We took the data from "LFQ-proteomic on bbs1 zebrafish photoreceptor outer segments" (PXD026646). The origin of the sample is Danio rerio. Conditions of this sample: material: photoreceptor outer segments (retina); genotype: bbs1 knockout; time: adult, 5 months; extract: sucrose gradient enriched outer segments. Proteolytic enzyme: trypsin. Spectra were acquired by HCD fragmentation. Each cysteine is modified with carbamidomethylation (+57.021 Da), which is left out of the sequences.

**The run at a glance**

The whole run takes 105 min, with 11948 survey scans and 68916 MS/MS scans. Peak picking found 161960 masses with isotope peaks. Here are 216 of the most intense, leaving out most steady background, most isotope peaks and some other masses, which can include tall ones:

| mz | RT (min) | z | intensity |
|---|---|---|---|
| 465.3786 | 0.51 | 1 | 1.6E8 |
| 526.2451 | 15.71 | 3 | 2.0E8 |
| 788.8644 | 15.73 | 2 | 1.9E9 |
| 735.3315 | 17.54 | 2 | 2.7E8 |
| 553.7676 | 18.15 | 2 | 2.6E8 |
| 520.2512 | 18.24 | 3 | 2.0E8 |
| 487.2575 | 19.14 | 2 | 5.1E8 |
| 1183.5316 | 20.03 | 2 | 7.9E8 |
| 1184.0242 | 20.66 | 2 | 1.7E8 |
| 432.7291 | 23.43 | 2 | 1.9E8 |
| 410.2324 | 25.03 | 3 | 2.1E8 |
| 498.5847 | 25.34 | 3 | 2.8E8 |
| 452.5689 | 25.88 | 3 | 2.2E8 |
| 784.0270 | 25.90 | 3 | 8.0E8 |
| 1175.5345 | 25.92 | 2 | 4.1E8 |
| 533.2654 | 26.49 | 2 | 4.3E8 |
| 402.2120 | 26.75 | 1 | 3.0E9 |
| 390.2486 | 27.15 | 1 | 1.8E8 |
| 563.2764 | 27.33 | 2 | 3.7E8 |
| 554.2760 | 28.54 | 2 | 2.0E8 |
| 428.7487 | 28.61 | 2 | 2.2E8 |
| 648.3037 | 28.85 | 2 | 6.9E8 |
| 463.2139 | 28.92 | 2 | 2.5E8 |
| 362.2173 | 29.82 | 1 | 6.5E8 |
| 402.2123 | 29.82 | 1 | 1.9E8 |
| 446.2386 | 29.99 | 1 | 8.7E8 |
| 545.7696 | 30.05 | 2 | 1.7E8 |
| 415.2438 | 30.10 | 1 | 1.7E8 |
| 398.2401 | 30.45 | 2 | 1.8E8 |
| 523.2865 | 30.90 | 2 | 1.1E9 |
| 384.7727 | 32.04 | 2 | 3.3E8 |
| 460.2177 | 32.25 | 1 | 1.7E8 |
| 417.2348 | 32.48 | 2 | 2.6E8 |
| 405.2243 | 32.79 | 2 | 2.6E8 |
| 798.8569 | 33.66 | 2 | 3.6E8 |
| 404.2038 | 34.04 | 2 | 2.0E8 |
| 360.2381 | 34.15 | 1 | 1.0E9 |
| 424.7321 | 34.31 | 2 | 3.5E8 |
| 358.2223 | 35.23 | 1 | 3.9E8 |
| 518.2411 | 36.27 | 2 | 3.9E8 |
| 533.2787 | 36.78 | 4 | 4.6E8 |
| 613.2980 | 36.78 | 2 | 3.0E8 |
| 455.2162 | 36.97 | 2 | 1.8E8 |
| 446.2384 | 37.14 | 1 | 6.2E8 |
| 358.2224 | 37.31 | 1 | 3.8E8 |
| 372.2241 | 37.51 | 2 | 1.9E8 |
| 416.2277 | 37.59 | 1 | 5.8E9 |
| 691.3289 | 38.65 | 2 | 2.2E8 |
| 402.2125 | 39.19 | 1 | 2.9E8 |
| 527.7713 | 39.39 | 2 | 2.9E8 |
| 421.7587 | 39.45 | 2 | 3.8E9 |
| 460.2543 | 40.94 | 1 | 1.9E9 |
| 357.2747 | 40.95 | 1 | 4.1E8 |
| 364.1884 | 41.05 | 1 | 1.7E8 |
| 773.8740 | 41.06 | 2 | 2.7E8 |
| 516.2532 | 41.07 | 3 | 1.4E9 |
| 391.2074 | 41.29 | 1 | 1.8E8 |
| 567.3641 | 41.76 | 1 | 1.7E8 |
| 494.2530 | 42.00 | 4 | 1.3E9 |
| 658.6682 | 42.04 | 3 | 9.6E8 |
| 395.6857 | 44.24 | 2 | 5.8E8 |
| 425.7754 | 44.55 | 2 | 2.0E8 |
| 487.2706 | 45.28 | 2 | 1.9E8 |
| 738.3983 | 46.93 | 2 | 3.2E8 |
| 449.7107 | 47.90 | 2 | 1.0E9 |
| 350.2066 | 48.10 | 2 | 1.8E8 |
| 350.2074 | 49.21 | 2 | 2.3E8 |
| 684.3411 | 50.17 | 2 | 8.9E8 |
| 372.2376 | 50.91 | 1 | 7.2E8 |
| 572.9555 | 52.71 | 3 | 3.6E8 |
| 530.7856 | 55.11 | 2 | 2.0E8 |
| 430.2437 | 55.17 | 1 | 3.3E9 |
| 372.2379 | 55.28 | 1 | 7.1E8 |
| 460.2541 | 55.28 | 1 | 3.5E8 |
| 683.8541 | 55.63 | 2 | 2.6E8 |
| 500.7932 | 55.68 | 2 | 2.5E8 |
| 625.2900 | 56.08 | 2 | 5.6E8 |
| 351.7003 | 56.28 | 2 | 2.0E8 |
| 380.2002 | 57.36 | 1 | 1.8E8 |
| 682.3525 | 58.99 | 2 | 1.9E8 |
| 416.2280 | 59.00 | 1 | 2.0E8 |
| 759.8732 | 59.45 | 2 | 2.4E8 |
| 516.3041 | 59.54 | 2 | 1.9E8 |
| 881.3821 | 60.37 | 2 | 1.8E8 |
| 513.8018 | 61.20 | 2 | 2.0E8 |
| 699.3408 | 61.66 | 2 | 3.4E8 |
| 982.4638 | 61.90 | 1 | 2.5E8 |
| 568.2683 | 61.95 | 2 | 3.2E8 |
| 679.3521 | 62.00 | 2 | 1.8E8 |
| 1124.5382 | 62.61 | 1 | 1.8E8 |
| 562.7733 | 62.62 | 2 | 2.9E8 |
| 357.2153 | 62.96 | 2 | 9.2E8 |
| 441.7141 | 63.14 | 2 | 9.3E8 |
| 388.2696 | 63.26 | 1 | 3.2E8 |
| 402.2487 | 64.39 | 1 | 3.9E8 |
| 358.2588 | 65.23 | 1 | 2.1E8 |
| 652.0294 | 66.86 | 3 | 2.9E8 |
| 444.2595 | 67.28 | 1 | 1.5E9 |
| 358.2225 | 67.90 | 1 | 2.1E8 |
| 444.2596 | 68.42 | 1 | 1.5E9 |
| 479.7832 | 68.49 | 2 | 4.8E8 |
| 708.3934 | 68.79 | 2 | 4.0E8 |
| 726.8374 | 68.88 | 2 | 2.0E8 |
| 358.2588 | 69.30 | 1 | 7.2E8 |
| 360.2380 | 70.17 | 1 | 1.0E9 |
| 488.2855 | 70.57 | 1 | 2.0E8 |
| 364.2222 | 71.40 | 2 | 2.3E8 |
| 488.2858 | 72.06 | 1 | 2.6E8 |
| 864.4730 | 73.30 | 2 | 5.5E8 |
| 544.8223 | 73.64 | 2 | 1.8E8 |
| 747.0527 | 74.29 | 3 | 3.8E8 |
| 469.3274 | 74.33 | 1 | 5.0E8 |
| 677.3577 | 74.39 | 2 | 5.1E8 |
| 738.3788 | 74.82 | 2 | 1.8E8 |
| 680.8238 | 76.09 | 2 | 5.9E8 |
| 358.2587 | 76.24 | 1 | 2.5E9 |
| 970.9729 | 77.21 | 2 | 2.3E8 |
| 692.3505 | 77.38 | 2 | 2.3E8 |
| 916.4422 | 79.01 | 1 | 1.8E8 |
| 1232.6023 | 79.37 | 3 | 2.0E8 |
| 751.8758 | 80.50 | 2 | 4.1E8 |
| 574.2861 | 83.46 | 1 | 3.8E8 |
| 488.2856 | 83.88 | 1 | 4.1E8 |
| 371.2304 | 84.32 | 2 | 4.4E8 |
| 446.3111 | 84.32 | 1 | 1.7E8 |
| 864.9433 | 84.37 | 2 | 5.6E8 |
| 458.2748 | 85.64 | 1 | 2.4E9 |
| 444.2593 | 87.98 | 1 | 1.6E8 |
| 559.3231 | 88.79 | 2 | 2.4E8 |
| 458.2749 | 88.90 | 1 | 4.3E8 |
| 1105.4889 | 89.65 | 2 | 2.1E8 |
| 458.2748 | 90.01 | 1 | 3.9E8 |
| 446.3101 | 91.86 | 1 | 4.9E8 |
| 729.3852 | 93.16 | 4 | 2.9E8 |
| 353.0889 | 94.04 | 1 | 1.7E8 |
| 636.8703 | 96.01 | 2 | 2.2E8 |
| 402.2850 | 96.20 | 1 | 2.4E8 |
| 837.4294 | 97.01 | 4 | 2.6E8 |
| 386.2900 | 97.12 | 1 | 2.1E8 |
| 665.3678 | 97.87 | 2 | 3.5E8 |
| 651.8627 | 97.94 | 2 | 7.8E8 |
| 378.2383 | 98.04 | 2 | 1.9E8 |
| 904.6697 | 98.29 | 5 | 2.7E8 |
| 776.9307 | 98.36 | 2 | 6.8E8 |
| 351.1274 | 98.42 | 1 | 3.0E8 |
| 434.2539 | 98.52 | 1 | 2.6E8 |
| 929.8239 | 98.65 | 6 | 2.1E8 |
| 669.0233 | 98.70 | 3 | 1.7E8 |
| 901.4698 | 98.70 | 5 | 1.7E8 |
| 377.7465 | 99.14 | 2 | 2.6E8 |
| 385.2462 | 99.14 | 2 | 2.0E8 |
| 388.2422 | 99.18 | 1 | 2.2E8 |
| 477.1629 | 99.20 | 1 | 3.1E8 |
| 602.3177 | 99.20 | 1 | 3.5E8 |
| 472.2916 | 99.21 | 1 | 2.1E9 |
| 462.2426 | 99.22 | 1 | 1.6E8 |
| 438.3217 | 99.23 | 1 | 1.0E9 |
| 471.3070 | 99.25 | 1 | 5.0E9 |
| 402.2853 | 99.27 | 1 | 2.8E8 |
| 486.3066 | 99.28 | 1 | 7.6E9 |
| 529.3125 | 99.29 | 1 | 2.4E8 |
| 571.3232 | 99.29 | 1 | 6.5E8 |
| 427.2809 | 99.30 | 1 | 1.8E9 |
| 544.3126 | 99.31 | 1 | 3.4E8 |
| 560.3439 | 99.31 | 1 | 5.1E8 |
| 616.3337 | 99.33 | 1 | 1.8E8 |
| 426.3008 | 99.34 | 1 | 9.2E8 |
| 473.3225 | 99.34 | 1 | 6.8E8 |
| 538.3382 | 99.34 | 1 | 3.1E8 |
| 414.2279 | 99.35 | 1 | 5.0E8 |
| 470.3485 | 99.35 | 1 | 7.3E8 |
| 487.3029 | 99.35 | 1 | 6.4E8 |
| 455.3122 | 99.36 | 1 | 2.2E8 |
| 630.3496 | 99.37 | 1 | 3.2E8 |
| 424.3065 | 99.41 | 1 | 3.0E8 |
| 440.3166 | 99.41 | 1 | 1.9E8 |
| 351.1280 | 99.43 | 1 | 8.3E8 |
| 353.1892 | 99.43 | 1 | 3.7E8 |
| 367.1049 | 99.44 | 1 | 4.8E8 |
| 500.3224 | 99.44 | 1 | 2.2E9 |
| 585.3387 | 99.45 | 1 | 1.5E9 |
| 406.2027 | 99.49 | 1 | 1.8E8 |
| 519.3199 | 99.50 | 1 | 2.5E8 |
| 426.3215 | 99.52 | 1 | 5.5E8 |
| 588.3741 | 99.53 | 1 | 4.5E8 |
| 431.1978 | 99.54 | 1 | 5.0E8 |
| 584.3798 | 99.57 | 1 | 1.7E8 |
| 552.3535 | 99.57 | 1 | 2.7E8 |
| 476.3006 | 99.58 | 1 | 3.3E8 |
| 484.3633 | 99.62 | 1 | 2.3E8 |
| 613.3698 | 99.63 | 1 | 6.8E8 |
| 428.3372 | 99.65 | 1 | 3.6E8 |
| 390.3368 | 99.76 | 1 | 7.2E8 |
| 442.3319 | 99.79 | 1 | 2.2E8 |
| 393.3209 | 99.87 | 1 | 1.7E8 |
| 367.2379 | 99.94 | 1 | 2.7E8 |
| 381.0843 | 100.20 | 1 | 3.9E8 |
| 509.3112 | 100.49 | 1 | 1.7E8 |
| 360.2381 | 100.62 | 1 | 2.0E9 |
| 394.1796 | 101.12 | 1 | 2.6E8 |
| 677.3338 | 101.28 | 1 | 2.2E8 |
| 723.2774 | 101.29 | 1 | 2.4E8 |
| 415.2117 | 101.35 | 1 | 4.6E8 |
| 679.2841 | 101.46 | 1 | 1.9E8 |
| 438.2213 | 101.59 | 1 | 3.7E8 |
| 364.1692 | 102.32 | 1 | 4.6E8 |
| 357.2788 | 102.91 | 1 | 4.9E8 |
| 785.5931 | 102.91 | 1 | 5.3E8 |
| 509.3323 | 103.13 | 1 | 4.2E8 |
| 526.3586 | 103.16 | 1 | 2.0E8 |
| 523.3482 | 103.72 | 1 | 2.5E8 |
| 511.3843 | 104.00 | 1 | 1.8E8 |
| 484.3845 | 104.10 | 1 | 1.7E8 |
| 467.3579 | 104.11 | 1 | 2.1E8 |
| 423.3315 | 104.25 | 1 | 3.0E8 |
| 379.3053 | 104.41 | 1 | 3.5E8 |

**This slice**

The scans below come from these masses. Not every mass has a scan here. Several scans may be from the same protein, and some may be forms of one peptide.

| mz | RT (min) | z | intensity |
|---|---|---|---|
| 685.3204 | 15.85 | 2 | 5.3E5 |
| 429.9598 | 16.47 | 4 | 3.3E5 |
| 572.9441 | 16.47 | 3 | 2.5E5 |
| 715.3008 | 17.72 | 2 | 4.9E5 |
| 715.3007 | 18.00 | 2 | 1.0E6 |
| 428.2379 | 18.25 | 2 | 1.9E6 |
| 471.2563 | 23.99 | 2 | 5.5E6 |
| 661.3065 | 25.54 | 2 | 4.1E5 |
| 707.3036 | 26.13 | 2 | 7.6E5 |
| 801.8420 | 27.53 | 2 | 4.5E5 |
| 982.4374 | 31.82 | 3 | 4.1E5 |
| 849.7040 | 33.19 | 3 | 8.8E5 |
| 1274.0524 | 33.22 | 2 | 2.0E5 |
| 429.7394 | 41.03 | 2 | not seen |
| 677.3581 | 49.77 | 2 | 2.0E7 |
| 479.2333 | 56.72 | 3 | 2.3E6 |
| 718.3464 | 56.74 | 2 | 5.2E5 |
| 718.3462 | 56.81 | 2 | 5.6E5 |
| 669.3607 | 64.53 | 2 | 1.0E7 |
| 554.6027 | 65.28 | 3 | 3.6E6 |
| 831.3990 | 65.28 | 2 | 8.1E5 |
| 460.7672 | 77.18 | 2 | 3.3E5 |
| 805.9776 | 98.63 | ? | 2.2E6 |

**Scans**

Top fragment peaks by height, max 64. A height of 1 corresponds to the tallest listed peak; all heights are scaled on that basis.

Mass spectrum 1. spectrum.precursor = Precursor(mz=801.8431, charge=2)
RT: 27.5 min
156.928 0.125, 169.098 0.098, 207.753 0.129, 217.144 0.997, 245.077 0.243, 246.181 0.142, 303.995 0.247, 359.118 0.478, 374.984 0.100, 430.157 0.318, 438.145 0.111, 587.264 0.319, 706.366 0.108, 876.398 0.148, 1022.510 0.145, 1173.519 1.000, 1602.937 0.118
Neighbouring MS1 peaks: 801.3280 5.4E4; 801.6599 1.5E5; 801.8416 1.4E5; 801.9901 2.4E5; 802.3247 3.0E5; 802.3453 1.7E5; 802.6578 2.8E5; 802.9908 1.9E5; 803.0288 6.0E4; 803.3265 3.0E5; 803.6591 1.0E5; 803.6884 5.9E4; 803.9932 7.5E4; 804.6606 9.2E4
Candidate: DENAPEAEEGAEDVK [0.90]
Protein: Enolase-phosphatase E1 (si:ch211-137a8.4, X1WH50)
Labelled peaks:
156.928 0.125 "?", 169.098 0.098 "int(AP)", 207.753 0.129 "?", 217.144 0.997 "?", 245.077 0.243 "b2", 246.181 0.142 "y2", 303.995 0.247 "?", 359.118 0.478 "b3", 374.984 0.100 "?", 430.157 0.318 "b4", 438.145 0.111 "?", 587.264 0.319 "y11++", 706.366 0.108 "?", 876.398 0.148 "y8", 1022.510 0.145 "?", 1173.519 1.000 "y11", 1602.937 0.118 "?"

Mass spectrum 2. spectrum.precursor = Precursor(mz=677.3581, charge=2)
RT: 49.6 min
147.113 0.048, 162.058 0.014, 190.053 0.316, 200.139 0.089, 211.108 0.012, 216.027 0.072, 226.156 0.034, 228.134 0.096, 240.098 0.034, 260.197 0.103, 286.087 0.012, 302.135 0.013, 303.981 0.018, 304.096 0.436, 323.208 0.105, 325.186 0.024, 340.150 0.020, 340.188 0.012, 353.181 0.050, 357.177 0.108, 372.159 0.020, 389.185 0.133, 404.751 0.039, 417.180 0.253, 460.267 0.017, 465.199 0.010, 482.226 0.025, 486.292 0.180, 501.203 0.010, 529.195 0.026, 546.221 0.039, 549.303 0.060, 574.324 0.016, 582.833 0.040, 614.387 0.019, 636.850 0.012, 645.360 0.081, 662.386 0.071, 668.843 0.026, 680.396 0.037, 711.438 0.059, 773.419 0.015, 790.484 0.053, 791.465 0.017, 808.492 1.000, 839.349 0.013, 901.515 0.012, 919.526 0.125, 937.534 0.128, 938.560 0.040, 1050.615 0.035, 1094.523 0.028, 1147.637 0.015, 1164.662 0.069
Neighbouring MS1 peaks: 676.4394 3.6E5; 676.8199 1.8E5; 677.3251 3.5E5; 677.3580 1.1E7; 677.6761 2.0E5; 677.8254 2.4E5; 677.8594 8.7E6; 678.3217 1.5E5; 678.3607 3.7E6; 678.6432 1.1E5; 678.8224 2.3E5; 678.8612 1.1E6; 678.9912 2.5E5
Candidate: (ac)-M(ox)NLEPPKPEIK [0.99]
Protein: Rhodopsin-sensitive cGMP 3',5'-cyclic phosphodiesterase subunit gamma (pde6gb, Q7ZVI5)
Labelled peaks:
147.113 0.048 "y1", 162.058 0.014 "a1", 190.053 0.316 "b1", 200.139 0.089 "int(NL-CO)", 211.108 0.012 "?", 216.027 0.072 "?", 226.156 0.034 "int(PK)", 228.134 0.096 "int(NL)", 240.098 0.034 "b2-CH4SO", 260.197 0.103 "y2", 286.087 0.012 "b2-H2O", 302.135 0.013 "?", 303.981 0.018 "?", 304.096 0.436 "b2", 323.208 0.105 "int(PPK)", 325.186 0.024 "?", 340.150 0.020 "?", 340.188 0.012 "int(LEP)", 353.181 0.050 "b3-CH4SO", 357.177 0.108 "int(NLE)", 372.159 0.020 "?", 389.185 0.133 "a3", 404.751 0.039 "y7++", 417.180 0.253 "b3", 460.267 0.017 "y8-H2O++", 465.199 0.010 "?", 482.226 0.025 "b4-CH4SO", 486.292 0.180 "y4", 501.203 0.010 "?", 529.195 0.026 "b4-NH3", 546.221 0.039 "b4", 549.303 0.060 "int(PPKPE)", 574.324 0.016 "y10-NH3++", 582.833 0.040 "y10++", 614.387 0.019 "y5", 636.850 0.012 "?", 645.360 0.081 "precursor-CH4SO++", 662.386 0.071 "int(PPKPEI)", 668.843 0.026 "precursor-NH3++", 680.396 0.037 "?", 711.438 0.059 "y6", 773.419 0.015 "?", 790.484 0.053 "y7-H2O", 791.465 0.017 "y7-NH3", 808.492 1.000 "y7", 839.349 0.013 "?", 901.515 0.012 "?", 919.526 0.125 "y8-H2O", 937.534 0.128 "y8", 938.560 0.040 "?", 1050.615 0.035 "y9", 1094.523 0.028 "b9", 1147.637 0.015 "y10-NH3", 1164.662 0.069 "y10"

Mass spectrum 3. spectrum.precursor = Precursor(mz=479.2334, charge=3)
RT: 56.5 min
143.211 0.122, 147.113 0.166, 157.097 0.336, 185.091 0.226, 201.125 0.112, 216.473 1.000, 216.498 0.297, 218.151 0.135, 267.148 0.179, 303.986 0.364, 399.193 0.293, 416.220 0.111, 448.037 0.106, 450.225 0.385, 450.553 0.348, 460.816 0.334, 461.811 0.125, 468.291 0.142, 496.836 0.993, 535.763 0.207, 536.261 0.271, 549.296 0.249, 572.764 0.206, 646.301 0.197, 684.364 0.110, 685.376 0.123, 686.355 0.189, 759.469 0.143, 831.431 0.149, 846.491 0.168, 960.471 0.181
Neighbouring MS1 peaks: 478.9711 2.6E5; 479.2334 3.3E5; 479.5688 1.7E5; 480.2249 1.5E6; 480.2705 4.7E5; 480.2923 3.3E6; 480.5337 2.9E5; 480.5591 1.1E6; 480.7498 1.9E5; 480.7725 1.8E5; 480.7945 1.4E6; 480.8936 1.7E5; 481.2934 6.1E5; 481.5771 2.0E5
Candidate: SPYQEFTDHLAK [0.99]
Protein: Small ribosomal subunit protein uS5 (rps2, Q6NWC3)
Labelled peaks:
143.211 0.122 "?", 147.113 0.166 "y1", 157.097 0.336 "a2", 185.091 0.226 "b2", 201.125 0.112 "y2-NH3", 216.473 1.000 "?", 216.498 0.297 "?", 218.151 0.135 "y2", 267.148 0.179 "?", 303.986 0.364 "?", 399.193 0.293 "?", 416.220 0.111 "y7++", 448.037 0.106 "?", 450.225 0.385 "?", 450.553 0.348 "?", 460.816 0.334 "?", 461.811 0.125 "?", 468.291 0.142 "y4", 496.836 0.993 "?", 535.763 0.207 "y9-H2O++", 536.261 0.271 "y9-NH3++", 549.296 0.249 "?", 572.764 0.206 "?", 646.301 0.197 "?", 684.364 0.110 "y6", 685.376 0.123 "?", 686.355 0.189 "?", 759.469 0.143 "?", 831.431 0.149 "y7", 846.491 0.168 "?", 960.471 0.181 "y8"

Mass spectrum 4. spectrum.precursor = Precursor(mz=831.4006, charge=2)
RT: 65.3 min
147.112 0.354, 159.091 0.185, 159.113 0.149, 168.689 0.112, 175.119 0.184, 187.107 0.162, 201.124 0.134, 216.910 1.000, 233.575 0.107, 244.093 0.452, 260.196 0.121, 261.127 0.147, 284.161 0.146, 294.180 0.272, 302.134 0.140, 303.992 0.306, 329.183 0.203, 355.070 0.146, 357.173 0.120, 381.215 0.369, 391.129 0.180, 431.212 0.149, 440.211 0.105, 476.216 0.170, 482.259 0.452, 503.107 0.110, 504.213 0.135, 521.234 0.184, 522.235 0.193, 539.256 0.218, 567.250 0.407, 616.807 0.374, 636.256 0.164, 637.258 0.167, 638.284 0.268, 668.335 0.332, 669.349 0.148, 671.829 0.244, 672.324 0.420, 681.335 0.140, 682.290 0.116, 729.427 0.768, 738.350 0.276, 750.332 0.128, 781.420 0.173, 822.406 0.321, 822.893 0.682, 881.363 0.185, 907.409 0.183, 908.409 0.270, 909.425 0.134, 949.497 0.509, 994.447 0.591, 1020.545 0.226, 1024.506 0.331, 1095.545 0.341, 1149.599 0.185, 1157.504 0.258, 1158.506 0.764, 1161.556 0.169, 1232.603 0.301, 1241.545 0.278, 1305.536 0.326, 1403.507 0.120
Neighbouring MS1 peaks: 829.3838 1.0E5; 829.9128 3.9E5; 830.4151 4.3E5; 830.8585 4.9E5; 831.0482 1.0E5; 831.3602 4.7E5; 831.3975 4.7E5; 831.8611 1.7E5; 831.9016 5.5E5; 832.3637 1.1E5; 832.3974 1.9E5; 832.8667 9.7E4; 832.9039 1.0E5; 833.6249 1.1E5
Candidate: SVDQHANEIWTSFK [0.99]
Protein: Enolase-phosphatase E1 (si:ch211-137a8.4, X1WH50)
Labelled peaks:
147.112 0.354 "y1", 159.091 0.185 "imm W", 159.113 0.149 "a2", 168.689 0.112 "?", 175.119 0.184 "?", 187.107 0.162 "b2", 201.124 0.134 "?", 216.910 1.000 "?", 233.575 0.107 "?", 244.093 0.452 "?", 260.196 0.121 "?", 261.127 0.147 "?", 284.161 0.146 "?", 294.180 0.272 "y2", 302.134 0.140 "b3", 303.992 0.306 "?", 329.183 0.203 "?", 355.070 0.146 "?", 357.173 0.120 "?", 381.215 0.369 "y3", 391.129 0.180 "?", 431.212 0.149 "?", 440.211 0.105 "?", 476.216 0.170 "?", 482.259 0.452 "y4", 503.107 0.110 "?", 504.213 0.135 "?", 521.234 0.184 "?", 522.235 0.193 "int(WTSF)", 539.256 0.218 "a5", 567.250 0.407 "b5", 616.807 0.374 "y10++", 636.256 0.164 "?", 637.258 0.167 "?", 638.284 0.268 "b6", 668.335 0.332 "y5", 669.349 0.148 "?", 671.829 0.244 "y11-H2O++", 672.324 0.420 "y11-NH3++", 681.335 0.140 "?", 682.290 0.116 "?", 729.427 0.768 "?", 738.350 0.276 "y12++", 750.332 0.128 "?", 781.420 0.173 "y6", 822.406 0.321 "?", 822.893 0.682 "?", 881.363 0.185 "b8", 907.409 0.183 "?", 908.409 0.270 "?", 909.425 0.134 "?", 949.497 0.509 "?", 994.447 0.591 "b9", 1020.545 0.226 "?", 1024.506 0.331 "y8", 1095.545 0.341 "y9", 1149.599 0.185 "?", 1157.504 0.258 "?", 1158.506 0.764 "?", 1161.556 0.169 "?", 1232.603 0.301 "y10", 1241.545 0.278 "?", 1305.536 0.326 "?", 1403.507 0.120 "?"
Likely co-fragmented peptide: GADIM(ox)YSGTIDCWR/2 at m/z 830.86, with y1 175.12, b3 244.09, b4 357.17, b5 504.21, y4 636.26, y7 907.41, y9 1157.50

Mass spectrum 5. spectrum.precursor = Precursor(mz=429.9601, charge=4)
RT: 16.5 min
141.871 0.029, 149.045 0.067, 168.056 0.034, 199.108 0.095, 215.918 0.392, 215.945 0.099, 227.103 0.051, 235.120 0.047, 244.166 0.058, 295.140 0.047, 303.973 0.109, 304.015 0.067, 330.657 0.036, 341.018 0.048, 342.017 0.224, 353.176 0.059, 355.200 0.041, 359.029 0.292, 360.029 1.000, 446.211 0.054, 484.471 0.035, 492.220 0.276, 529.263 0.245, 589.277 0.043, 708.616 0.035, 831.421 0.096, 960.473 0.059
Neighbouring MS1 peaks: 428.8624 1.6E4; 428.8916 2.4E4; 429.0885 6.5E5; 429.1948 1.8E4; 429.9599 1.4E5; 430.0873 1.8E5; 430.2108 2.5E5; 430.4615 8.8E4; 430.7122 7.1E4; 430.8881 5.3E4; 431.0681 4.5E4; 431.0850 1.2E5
Candidate: PHAADPAPESGGKEEPK [0.90]
Protein: Enolase-phosphatase E1 (si:ch211-137a8.4, X1WH50)
Labelled peaks:
141.871 0.029 "?", 149.045 0.067 "?", 168.056 0.034 "?", 199.108 0.095 "?", 215.918 0.392 "?", 215.945 0.099 "?", 227.103 0.051 "?", 235.120 0.047 "b2", 244.166 0.058 "y2", 295.140 0.047 "b6++", 303.973 0.109 "?", 304.015 0.067 "?", 330.657 0.036 "b7++", 341.018 0.048 "?", 342.017 0.224 "?", 353.176 0.059 "y10+++", 355.200 0.041 "y3-H2O", 359.029 0.292 "?", 360.029 1.000 "?", 446.211 0.054 "?", 484.471 0.035 "?", 492.220 0.276 "b5", 529.263 0.245 "y10++", 589.277 0.043 "b6", 708.616 0.035 "?", 831.421 0.096 "y8", 960.473 0.059 "y9"

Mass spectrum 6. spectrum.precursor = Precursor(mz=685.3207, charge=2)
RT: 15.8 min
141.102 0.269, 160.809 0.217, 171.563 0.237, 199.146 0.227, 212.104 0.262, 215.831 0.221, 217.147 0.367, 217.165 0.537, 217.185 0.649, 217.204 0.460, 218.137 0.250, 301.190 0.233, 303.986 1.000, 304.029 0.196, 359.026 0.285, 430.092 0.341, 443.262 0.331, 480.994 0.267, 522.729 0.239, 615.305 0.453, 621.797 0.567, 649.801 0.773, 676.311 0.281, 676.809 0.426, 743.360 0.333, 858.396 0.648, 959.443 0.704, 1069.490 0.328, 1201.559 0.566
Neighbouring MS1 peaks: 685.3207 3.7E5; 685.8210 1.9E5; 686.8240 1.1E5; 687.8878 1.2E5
Candidate: APNQTDQGDAAGPK [0.99]
Protein: Enolase-phosphatase E1 (si:ch211-137a8.4, X1WH50)
Labelled peaks:
141.102 0.269 "a2", 160.809 0.217 "?", 171.563 0.237 "?", 199.146 0.227 "?", 212.104 0.262 "int(PN)", 215.831 0.221 "?", 217.147 0.367 "?", 217.165 0.537 "?", 217.185 0.649 "?", 217.204 0.460 "?", 218.137 0.250 "?", 301.190 0.233 "y3", 303.986 1.000 "?", 304.029 0.196 "?", 359.026 0.285 "?", 430.092 0.341 "?", 443.262 0.331 "y5", 480.994 0.267 "?", 522.729 0.239 "?", 615.305 0.453 "y7", 621.797 0.567 "?", 649.801 0.773 "y13++", 676.311 0.281 "precursor-H2O++", 676.809 0.426 "precursor-NH3++", 743.360 0.333 "y8", 858.396 0.648 "y9", 959.443 0.704 "y10", 1069.490 0.328 "y11-H2O", 1201.559 0.566 "y12"

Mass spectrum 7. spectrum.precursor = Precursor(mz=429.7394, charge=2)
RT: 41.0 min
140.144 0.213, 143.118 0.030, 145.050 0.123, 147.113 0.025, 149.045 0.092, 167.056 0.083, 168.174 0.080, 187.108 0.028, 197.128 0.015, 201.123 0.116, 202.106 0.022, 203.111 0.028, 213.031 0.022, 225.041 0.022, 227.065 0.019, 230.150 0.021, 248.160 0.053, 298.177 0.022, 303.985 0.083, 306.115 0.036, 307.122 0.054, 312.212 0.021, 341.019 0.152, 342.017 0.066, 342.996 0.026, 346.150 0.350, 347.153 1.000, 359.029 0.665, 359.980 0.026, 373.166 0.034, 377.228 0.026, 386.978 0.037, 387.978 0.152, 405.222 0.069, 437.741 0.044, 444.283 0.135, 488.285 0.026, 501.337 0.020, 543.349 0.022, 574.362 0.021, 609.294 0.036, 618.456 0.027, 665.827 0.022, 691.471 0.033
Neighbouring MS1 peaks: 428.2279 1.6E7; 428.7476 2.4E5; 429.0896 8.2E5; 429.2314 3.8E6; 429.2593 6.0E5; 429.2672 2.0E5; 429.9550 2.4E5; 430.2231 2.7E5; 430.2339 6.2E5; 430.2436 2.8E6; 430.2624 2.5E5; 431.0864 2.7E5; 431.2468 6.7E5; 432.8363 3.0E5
Candidate: EWVPVTK [0.70]
Protein: Small ribosomal subunit protein uS5 (rps2, Q6NWC3), if the peptide is right
Labelled peaks:
140.144 0.213 "?", 143.118 0.030 "?", 145.050 0.123 "?", 147.113 0.025 "y1", 149.045 0.092 "?", 167.056 0.083 "?", 168.174 0.080 "?", 187.108 0.028 "?", 197.128 0.015 "?", 201.123 0.116 "?", 202.106 0.022 "?", 203.111 0.028 "?", 213.031 0.022 "?", 225.041 0.022 "?", 227.065 0.019 "?", 230.150 0.021 "y2-H2O", 248.160 0.053 "y2", 298.177 0.022 "?", 303.985 0.083 "?", 306.115 0.036 "?", 307.122 0.054 "?", 312.212 0.021 "?", 341.019 0.152 "?", 342.017 0.066 "?", 342.996 0.026 "?", 346.150 0.350 "?", 347.153 1.000 "?", 359.029 0.665 "?", 359.980 0.026 "?", 373.166 0.034 "?", 377.228 0.026 "?", 386.978 0.037 "?", 387.978 0.152 "?", 405.222 0.069 "?", 437.741 0.044 "?", 444.283 0.135 "y4", 488.285 0.026 "?", 501.337 0.020 "?", 543.349 0.022 "y5", 574.362 0.021 "?", 609.294 0.036 "?", 618.456 0.027 "?", 665.827 0.022 "?", 691.471 0.033 "?"

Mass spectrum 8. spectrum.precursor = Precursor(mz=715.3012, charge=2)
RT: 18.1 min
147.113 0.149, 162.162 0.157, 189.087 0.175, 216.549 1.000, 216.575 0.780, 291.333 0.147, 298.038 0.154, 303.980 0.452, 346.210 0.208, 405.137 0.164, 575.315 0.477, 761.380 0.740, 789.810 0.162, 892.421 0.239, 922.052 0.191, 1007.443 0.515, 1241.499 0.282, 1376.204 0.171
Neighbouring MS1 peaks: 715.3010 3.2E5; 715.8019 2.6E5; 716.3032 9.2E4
Candidate: STSM(ox)DMGEGTAAQK [0.99]
Protein: Enolase-phosphatase E1 (si:ch211-137a8.4, X1WH50)
Labelled peaks:
147.113 0.149 "y1", 162.162 0.157 "?", 189.087 0.175 "b2", 216.549 1.000 "?", 216.575 0.780 "?", 291.333 0.147 "?", 298.038 0.154 "?", 303.980 0.452 "?", 346.210 0.208 "y3", 405.137 0.164 "?", 575.315 0.477 "y6", 761.380 0.740 "y8", 789.810 0.162 "?", 892.421 0.239 "y9", 922.052 0.191 "?", 1007.443 0.515 "y10", 1241.499 0.282 "?", 1376.204 0.171 "?"

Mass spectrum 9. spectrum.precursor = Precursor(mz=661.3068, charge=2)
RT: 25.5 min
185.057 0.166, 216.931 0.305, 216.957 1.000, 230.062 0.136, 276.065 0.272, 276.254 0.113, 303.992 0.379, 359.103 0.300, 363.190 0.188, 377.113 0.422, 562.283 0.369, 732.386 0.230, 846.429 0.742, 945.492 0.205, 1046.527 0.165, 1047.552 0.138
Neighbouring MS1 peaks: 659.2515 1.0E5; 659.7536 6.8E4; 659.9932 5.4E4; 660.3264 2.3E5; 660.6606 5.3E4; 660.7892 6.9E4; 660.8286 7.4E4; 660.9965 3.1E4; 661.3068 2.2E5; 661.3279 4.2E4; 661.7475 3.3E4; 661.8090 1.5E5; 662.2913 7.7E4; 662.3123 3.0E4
Candidate: CDTVNAVAQSEK [0.99]
Protein: Enolase-phosphatase E1 (si:ch211-137a8.4, X1WH50)
Labelled peaks:
185.057 0.166 "?", 216.931 0.305 "?", 216.957 1.000 "?", 230.062 0.136 "?", 276.065 0.272 "b2", 276.254 0.113 "?", 303.992 0.379 "?", 359.103 0.300 "b3-H2O", 363.190 0.188 "y3", 377.113 0.422 "b3", 562.283 0.369 "y5", 732.386 0.230 "y7", 846.429 0.742 "y8", 945.492 0.205 "y9", 1046.527 0.165 "?", 1047.552 0.138 "?"

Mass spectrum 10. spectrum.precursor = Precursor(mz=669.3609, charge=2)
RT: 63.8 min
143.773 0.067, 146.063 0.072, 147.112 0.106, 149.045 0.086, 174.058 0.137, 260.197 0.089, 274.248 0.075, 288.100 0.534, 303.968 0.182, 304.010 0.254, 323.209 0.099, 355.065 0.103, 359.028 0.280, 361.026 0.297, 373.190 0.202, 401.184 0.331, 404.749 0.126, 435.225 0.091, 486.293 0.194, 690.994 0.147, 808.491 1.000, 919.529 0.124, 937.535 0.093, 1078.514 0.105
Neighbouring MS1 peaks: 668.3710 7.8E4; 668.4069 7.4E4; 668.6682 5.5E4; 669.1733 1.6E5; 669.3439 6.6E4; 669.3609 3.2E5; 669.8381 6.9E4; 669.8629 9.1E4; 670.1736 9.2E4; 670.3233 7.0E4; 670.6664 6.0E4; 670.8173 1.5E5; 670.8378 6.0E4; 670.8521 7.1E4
Relative to scan 2, the neutral mass is about 15.99 Da lighter. The peaks in common include that scan's y1, y2, y4, y7, y7++ and y8. Moved by the same mass: scan 2's b1 to 174.06, b2 to 288.10, b3 to 401.18, b9 to 1078.51.
Candidate: (ac)-MNLEPPKPEIK [0.99]
Protein: Rhodopsin-sensitive cGMP 3',5'-cyclic phosphodiesterase subunit gamma (pde6gb, Q7ZVI5)
Labelled peaks:
143.773 0.067 "?", 146.063 0.072 "a1", 147.112 0.106 "y1", 149.045 0.086 "?", 174.058 0.137 "b1", 260.197 0.089 "y2", 274.248 0.075 "?", 288.100 0.534 "b2", 303.968 0.182 "?", 304.010 0.254 "?", 323.209 0.099 "int(PPK)", 355.065 0.103 "?", 359.028 0.280 "?", 361.026 0.297 "?", 373.190 0.202 "a3", 401.184 0.331 "b3", 404.749 0.126 "y7++", 435.225 0.091 "?", 486.293 0.194 "y4", 690.994 0.147 "?", 808.491 1.000 "y7", 919.529 0.124 "y8-H2O", 937.535 0.093 "y8", 1078.514 0.105 "b9"

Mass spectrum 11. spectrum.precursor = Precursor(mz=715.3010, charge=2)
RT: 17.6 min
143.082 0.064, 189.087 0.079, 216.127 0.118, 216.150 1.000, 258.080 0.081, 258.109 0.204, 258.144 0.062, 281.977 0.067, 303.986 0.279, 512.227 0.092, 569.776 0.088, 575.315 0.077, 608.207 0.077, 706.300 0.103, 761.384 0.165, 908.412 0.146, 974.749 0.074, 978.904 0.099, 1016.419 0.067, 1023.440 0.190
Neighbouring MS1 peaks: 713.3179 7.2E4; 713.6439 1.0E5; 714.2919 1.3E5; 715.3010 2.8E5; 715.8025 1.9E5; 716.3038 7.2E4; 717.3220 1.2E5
The same precursor as scan 8. A modification may sit on another residue here, which would move the fragments between the two sites. The peaks in common include that scan's b2, y6 and y8.
Candidate: STSMDM(ox)GEGTAAQK [0.90]
Protein: Enolase-phosphatase E1 (si:ch211-137a8.4, X1WH50)
Labelled peaks:
143.082 0.064 "?", 189.087 0.079 "b2", 216.127 0.118 "?", 216.150 1.000 "?", 258.080 0.081 "?", 258.109 0.204 "b3-H2O", 258.144 0.062 "y2-NH3", 281.977 0.067 "?", 303.986 0.279 "?", 512.227 0.092 "y10++", 569.776 0.088 "?", 575.315 0.077 "y6", 608.207 0.077 "?", 706.300 0.103 "precursor-H2O++", 761.384 0.165 "y8", 908.412 0.146 "y9", 974.749 0.074 "?", 978.904 0.099 "?", 1016.419 0.067 "?", 1023.440 0.190 "y10"

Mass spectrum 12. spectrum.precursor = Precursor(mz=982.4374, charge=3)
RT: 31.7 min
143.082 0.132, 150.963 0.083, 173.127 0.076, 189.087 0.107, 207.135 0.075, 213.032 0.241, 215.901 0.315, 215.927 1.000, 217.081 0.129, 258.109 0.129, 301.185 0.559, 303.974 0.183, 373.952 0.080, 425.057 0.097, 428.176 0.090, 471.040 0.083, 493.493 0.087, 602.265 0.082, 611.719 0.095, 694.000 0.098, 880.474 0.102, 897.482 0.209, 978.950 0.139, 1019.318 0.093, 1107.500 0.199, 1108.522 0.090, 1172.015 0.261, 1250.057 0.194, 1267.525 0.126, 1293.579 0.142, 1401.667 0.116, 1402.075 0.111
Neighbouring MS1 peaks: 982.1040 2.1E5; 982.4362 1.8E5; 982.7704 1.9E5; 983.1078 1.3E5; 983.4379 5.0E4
Candidate: AADTSGVEEEAAGEQEQTDEPQAGKDPGK isolated at M+1 [0.90]
Protein: Enolase-phosphatase E1 (si:ch211-137a8.4, X1WH50)
Labelled peaks:
143.082 0.132 "b2", 150.963 0.083 "?", 173.127 0.076 "?", 189.087 0.107 "?", 207.135 0.075 "?", 213.032 0.241 "?", 215.901 0.315 "?", 215.927 1.000 "?", 217.081 0.129 "?", 258.109 0.129 "b3", 301.185 0.559 "y3", 303.974 0.183 "?", 373.952 0.080 "?", 425.057 0.097 "?", 428.176 0.090 "b5-H2O", 471.040 0.083 "?", 493.493 0.087 "?", 602.265 0.082 "?", 611.719 0.095 "?", 694.000 0.098 "?", 880.474 0.102 "?", 897.482 0.209 "y9", 978.950 0.139 "?", 1019.318 0.093 "?", 1107.500 0.199 "y21++", 1108.522 0.090 "?", 1172.015 0.261 "y22++", 1250.057 0.194 "y24++", 1267.525 0.126 "?", 1293.579 0.142 "y25++", 1401.667 0.116 "?", 1402.075 0.111 "?"

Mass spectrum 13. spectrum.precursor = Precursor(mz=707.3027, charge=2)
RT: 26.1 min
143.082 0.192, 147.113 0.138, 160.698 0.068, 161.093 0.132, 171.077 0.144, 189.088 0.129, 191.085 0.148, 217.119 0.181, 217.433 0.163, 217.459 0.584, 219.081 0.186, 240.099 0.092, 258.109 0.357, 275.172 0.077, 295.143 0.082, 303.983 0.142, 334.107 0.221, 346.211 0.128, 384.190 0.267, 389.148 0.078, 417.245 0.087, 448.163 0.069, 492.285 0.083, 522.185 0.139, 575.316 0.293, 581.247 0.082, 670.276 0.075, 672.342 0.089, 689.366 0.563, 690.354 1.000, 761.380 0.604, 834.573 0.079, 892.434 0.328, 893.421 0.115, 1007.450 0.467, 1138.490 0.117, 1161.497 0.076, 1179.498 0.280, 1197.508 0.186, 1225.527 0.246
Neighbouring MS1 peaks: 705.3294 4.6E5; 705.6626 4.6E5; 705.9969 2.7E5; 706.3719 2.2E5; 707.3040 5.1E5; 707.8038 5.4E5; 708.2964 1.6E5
Against scan 11, the neutral mass is about 16.00 Da lighter. The peaks in common include scan 11's b2, y6 and y8. Shifted by that mass: scan 11's y9 to 892.43, y10 to 1007.45.
Candidate: STSMDMGEGTAAQK [0.99]
Protein: Enolase-phosphatase E1 (si:ch211-137a8.4, X1WH50)
Labelled peaks:
143.082 0.192 "int(AA)", 147.113 0.138 "y1", 160.698 0.068 "?", 161.093 0.132 "a2", 171.077 0.144 "b2-H2O", 189.088 0.129 "b2", 191.085 0.148 "int(SM-CO)", 217.119 0.181 "?", 217.433 0.163 "?", 217.459 0.584 "?", 219.081 0.186 "int(SM)", 240.099 0.092 "?", 258.109 0.357 "b3-H2O", 275.172 0.077 "y2", 295.143 0.082 "?", 303.983 0.142 "?", 334.107 0.221 "int(SMD)", 346.211 0.128 "y3", 384.190 0.267 "?", 389.148 0.078 "b4-H2O", 417.245 0.087 "y4", 448.163 0.069 "?", 492.285 0.083 "?", 522.185 0.139 "b5", 575.316 0.293 "y6", 581.247 0.082 "?", 670.276 0.075 "?", 672.342 0.089 "?", 689.366 0.563 "?", 690.354 1.000 "?", 761.380 0.604 "y8", 834.573 0.079 "?", 892.434 0.328 "y9", 893.421 0.115 "?", 1007.450 0.467 "y10", 1138.490 0.117 "y11", 1161.497 0.076 "?", 1179.498 0.280 "?", 1197.508 0.186 "?", 1225.527 0.246 "y12"

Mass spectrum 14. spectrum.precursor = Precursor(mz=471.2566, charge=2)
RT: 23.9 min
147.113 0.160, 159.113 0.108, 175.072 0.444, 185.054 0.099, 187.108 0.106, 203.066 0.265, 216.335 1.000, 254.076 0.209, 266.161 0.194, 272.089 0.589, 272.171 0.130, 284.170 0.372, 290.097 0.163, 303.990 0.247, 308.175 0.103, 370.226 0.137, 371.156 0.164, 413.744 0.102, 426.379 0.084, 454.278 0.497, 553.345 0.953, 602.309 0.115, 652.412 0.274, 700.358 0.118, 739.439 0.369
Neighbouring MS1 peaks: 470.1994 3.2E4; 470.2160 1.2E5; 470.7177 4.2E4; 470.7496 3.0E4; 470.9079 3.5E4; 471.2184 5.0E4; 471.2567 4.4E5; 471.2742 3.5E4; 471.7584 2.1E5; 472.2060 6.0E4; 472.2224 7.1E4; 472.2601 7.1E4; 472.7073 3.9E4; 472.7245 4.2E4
Candidate: DSSVVGIHK [0.99]
Protein: Enolase-phosphatase E1 (si:ch211-137a8.4, X1WH50)
Labelled peaks:
147.113 0.160 "y1", 159.113 0.108 "int(SV-CO)", 175.072 0.444 "a2", 185.054 0.099 "b2-H2O", 187.108 0.106 "int(SV)", 203.066 0.265 "b2", 216.335 1.000 "?", 254.076 0.209 "?", 266.161 0.194 "y2-H2O", 272.089 0.589 "b3-H2O", 272.171 0.130 "?", 284.170 0.372 "y2", 290.097 0.163 "b3", 303.990 0.247 "?", 308.175 0.103 "?", 370.226 0.137 "y7++", 371.156 0.164 "b4-H2O", 413.744 0.102 "y8++", 426.379 0.084 "?", 454.278 0.497 "y4", 553.345 0.953 "y5", 602.309 0.115 "?", 652.412 0.274 "y6", 700.358 0.118 "?", 739.439 0.369 "y7"

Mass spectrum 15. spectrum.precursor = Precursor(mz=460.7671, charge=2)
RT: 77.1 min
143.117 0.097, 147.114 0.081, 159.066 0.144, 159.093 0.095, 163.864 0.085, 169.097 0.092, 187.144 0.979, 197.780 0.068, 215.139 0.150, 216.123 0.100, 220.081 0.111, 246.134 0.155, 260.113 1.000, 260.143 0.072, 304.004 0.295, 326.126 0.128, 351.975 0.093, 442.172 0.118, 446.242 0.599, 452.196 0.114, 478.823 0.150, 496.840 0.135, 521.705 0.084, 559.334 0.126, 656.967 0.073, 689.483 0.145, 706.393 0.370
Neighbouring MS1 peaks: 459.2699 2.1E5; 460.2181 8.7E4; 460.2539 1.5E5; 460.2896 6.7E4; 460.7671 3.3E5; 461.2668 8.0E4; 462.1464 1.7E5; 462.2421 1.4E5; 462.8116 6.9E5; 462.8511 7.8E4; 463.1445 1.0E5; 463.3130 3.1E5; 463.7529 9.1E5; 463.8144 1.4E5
Candidate: TLFLPAMK [0.98]
Protein: AP complex subunit beta (ap1b1, A0A8M2BCE3)
Labelled peaks:
143.117 0.097 "?", 147.114 0.081 "y1", 159.066 0.144 "?", 159.093 0.095 "?", 163.864 0.085 "?", 169.097 0.092 "int(PA)", 187.144 0.979 "a2", 197.780 0.068 "?", 215.139 0.150 "b2", 216.123 0.100 "?", 220.081 0.111 "?", 246.134 0.155 "?", 260.113 1.000 "?", 260.143 0.072 "y2-H2O", 304.004 0.295 "?", 326.126 0.128 "?", 351.975 0.093 "?", 442.172 0.118 "?", 446.242 0.599 "y4", 452.196 0.114 "?", 478.823 0.150 "?", 496.840 0.135 "?", 521.705 0.084 "?", 559.334 0.126 "y5", 656.967 0.073 "?", 689.483 0.145 "?", 706.393 0.370 "y6"

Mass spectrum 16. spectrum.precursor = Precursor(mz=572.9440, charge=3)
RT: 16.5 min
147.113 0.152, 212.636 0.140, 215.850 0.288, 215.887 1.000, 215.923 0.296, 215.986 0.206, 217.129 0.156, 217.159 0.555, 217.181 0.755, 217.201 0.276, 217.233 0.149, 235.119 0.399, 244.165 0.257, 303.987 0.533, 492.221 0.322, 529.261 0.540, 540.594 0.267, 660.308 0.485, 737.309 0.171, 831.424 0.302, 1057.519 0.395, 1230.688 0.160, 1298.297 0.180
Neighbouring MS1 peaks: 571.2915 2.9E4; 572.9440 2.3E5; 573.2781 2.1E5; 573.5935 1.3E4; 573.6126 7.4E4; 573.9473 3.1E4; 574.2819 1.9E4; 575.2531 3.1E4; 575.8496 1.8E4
The same neutral mass as scan 5, in a different charge state and at about the same time. Shared peaks include scan 5's b2, b5, y2, y8 and y10++.
Candidate: PHAADPAPESGGKEEPK [0.90]
Protein: Enolase-phosphatase E1 (si:ch211-137a8.4, X1WH50)
Labelled peaks:
147.113 0.152 "y1", 212.636 0.140 "?", 215.850 0.288 "?", 215.887 1.000 "?", 215.923 0.296 "?", 215.986 0.206 "?", 217.129 0.156 "?", 217.159 0.555 "?", 217.181 0.755 "?", 217.201 0.276 "?", 217.233 0.149 "?", 235.119 0.399 "b2", 244.165 0.257 "y2", 303.987 0.533 "?", 492.221 0.322 "b5", 529.261 0.540 "y10++", 540.594 0.267 "y16+++", 660.308 0.485 "b7", 737.309 0.171 "?", 831.424 0.302 "y8", 1057.519 0.395 "y10", 1230.688 0.160 "?", 1298.297 0.180 "?"

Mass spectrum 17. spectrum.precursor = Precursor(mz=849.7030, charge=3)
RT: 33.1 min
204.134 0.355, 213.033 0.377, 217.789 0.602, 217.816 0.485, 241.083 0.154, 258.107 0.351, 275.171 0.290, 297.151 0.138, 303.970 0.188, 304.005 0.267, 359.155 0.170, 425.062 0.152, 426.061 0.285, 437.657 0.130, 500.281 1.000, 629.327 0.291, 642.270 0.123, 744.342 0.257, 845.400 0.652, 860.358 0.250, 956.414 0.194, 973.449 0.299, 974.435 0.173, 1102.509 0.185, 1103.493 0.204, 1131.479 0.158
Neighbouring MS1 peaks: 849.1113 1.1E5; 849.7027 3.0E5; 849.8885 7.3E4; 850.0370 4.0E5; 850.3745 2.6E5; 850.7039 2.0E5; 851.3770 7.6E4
Candidate: AADTSGVEEEAAGEQEQTDEPQAGK [0.99]
Protein: Enolase-phosphatase E1 (si:ch211-137a8.4, X1WH50)
Labelled peaks:
204.134 0.355 "y2", 213.033 0.377 "?", 217.789 0.602 "?", 217.816 0.485 "?", 241.083 0.154 "?", 258.107 0.351 "b3", 275.171 0.290 "y3", 297.151 0.138 "?", 303.970 0.188 "?", 304.005 0.267 "?", 359.155 0.170 "b4", 425.062 0.152 "?", 426.061 0.285 "?", 437.657 0.130 "?", 500.281 1.000 "y5", 629.327 0.291 "y6", 642.270 0.123 "?", 744.342 0.257 "y7", 845.400 0.652 "y8", 860.358 0.250 "b9", 956.414 0.194 "?", 973.449 0.299 "y9", 974.435 0.173 "?", 1102.509 0.185 "y10", 1103.493 0.204 "?", 1131.479 0.158 "b12"

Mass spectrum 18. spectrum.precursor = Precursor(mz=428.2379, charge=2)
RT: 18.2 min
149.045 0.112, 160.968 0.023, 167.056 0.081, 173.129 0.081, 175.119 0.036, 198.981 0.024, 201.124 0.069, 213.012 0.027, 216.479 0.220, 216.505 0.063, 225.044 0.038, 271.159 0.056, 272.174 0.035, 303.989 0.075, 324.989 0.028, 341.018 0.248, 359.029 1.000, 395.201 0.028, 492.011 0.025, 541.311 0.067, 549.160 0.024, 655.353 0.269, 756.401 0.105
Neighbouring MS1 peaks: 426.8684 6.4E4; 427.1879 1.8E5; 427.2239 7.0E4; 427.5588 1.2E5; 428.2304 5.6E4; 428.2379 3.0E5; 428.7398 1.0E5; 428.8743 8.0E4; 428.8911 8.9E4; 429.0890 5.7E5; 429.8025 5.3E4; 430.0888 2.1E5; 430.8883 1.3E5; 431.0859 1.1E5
Candidate: VTGGPATPR [0.90]
Protein: Rhodopsin-sensitive cGMP 3',5'-cyclic phosphodiesterase subunit gamma (pde6gb, Q7ZVI5)
Labelled peaks:
149.045 0.112 "?", 160.968 0.023 "?", 167.056 0.081 "?", 173.129 0.081 "a2", 175.119 0.036 "y1", 198.981 0.024 "?", 201.124 0.069 "b2", 213.012 0.027 "?", 216.479 0.220 "?", 216.505 0.063 "?", 225.044 0.038 "?", 271.159 0.056 "y5++", 272.174 0.035 "y2", 303.989 0.075 "?", 324.989 0.028 "?", 341.018 0.248 "?", 359.029 1.000 "?", 395.201 0.028 "?", 492.011 0.025 "?", 541.311 0.067 "y5", 549.160 0.024 "?", 655.353 0.269 "y7", 756.401 0.105 "y8"

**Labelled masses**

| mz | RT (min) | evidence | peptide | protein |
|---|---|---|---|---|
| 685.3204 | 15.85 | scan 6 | APNQTDQGDAAGPK | si:ch211-137a8.4 |
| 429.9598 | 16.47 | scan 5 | PHAADPAPESGGKEEPK | si:ch211-137a8.4 |
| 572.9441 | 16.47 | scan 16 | PHAADPAPESGGKEEPK | si:ch211-137a8.4 |
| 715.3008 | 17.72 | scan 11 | STSMDM(ox)GEGTAAQK | si:ch211-137a8.4 |
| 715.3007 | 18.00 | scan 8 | STSM(ox)DMGEGTAAQK | si:ch211-137a8.4 |
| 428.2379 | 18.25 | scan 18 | VTGGPATPR | pde6gb |
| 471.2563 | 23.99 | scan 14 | DSSVVGIHK | si:ch211-137a8.4 |
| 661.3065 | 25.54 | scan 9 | CDTVNAVAQSEK | si:ch211-137a8.4 |
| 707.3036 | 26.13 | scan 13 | STSMDMGEGTAAQK | si:ch211-137a8.4 |
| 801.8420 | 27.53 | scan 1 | DENAPEAEEGAEDVK | si:ch211-137a8.4 |
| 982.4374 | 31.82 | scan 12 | AADTSGVEEEAAGEQEQTDEPQAGKDPGK isolated at M+1 | si:ch211-137a8.4 |
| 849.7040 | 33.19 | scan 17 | AADTSGVEEEAAGEQEQTDEPQAGK | si:ch211-137a8.4 |
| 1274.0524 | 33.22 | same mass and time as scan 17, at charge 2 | AADTSGVEEEAAGEQEQTDEPQAGK | si:ch211-137a8.4 |
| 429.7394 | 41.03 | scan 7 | EWVPVTK (uncertain) | rps2, if the peptide is right |
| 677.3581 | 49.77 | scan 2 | (ac)-M(ox)NLEPPKPEIK | pde6gb |
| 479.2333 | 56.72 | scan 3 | SPYQEFTDHLAK | rps2 |
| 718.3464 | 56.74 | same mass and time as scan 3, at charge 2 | SPYQEFTDHLAK | rps2 |
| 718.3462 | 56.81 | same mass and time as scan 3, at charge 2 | SPYQEFTDHLAK | rps2 |
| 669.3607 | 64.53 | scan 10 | (ac)-MNLEPPKPEIK | pde6gb |
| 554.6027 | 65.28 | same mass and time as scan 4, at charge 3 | SVDQHANEIWTSFK | si:ch211-137a8.4 |
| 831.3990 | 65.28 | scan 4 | SVDQHANEIWTSFK | si:ch211-137a8.4 |
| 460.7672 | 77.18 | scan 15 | TLFLPAMK | ap1b1 |
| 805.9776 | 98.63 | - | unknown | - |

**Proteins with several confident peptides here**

- Scans 1, 4, 5, 6, 8, 9, 11, 12, 13, 14, 16 and 17: 9 peptides of Enolase-phosphatase E1 (si:ch211-137a8.4, X1WH50). These scans cover residues 111-124, 314-322, 333-347, 375-388, 398-426, 451-464, 532-548 and 606-617 of its 622 residues.
- Scans 2, 10 and 18: 2 peptides of Rhodopsin-sensitive cGMP 3',5'-cyclic phosphodiesterase subunit gamma (pde6gb, Q7ZVI5). These scans cover residues 1-11 and 16-24 of its 87 residues.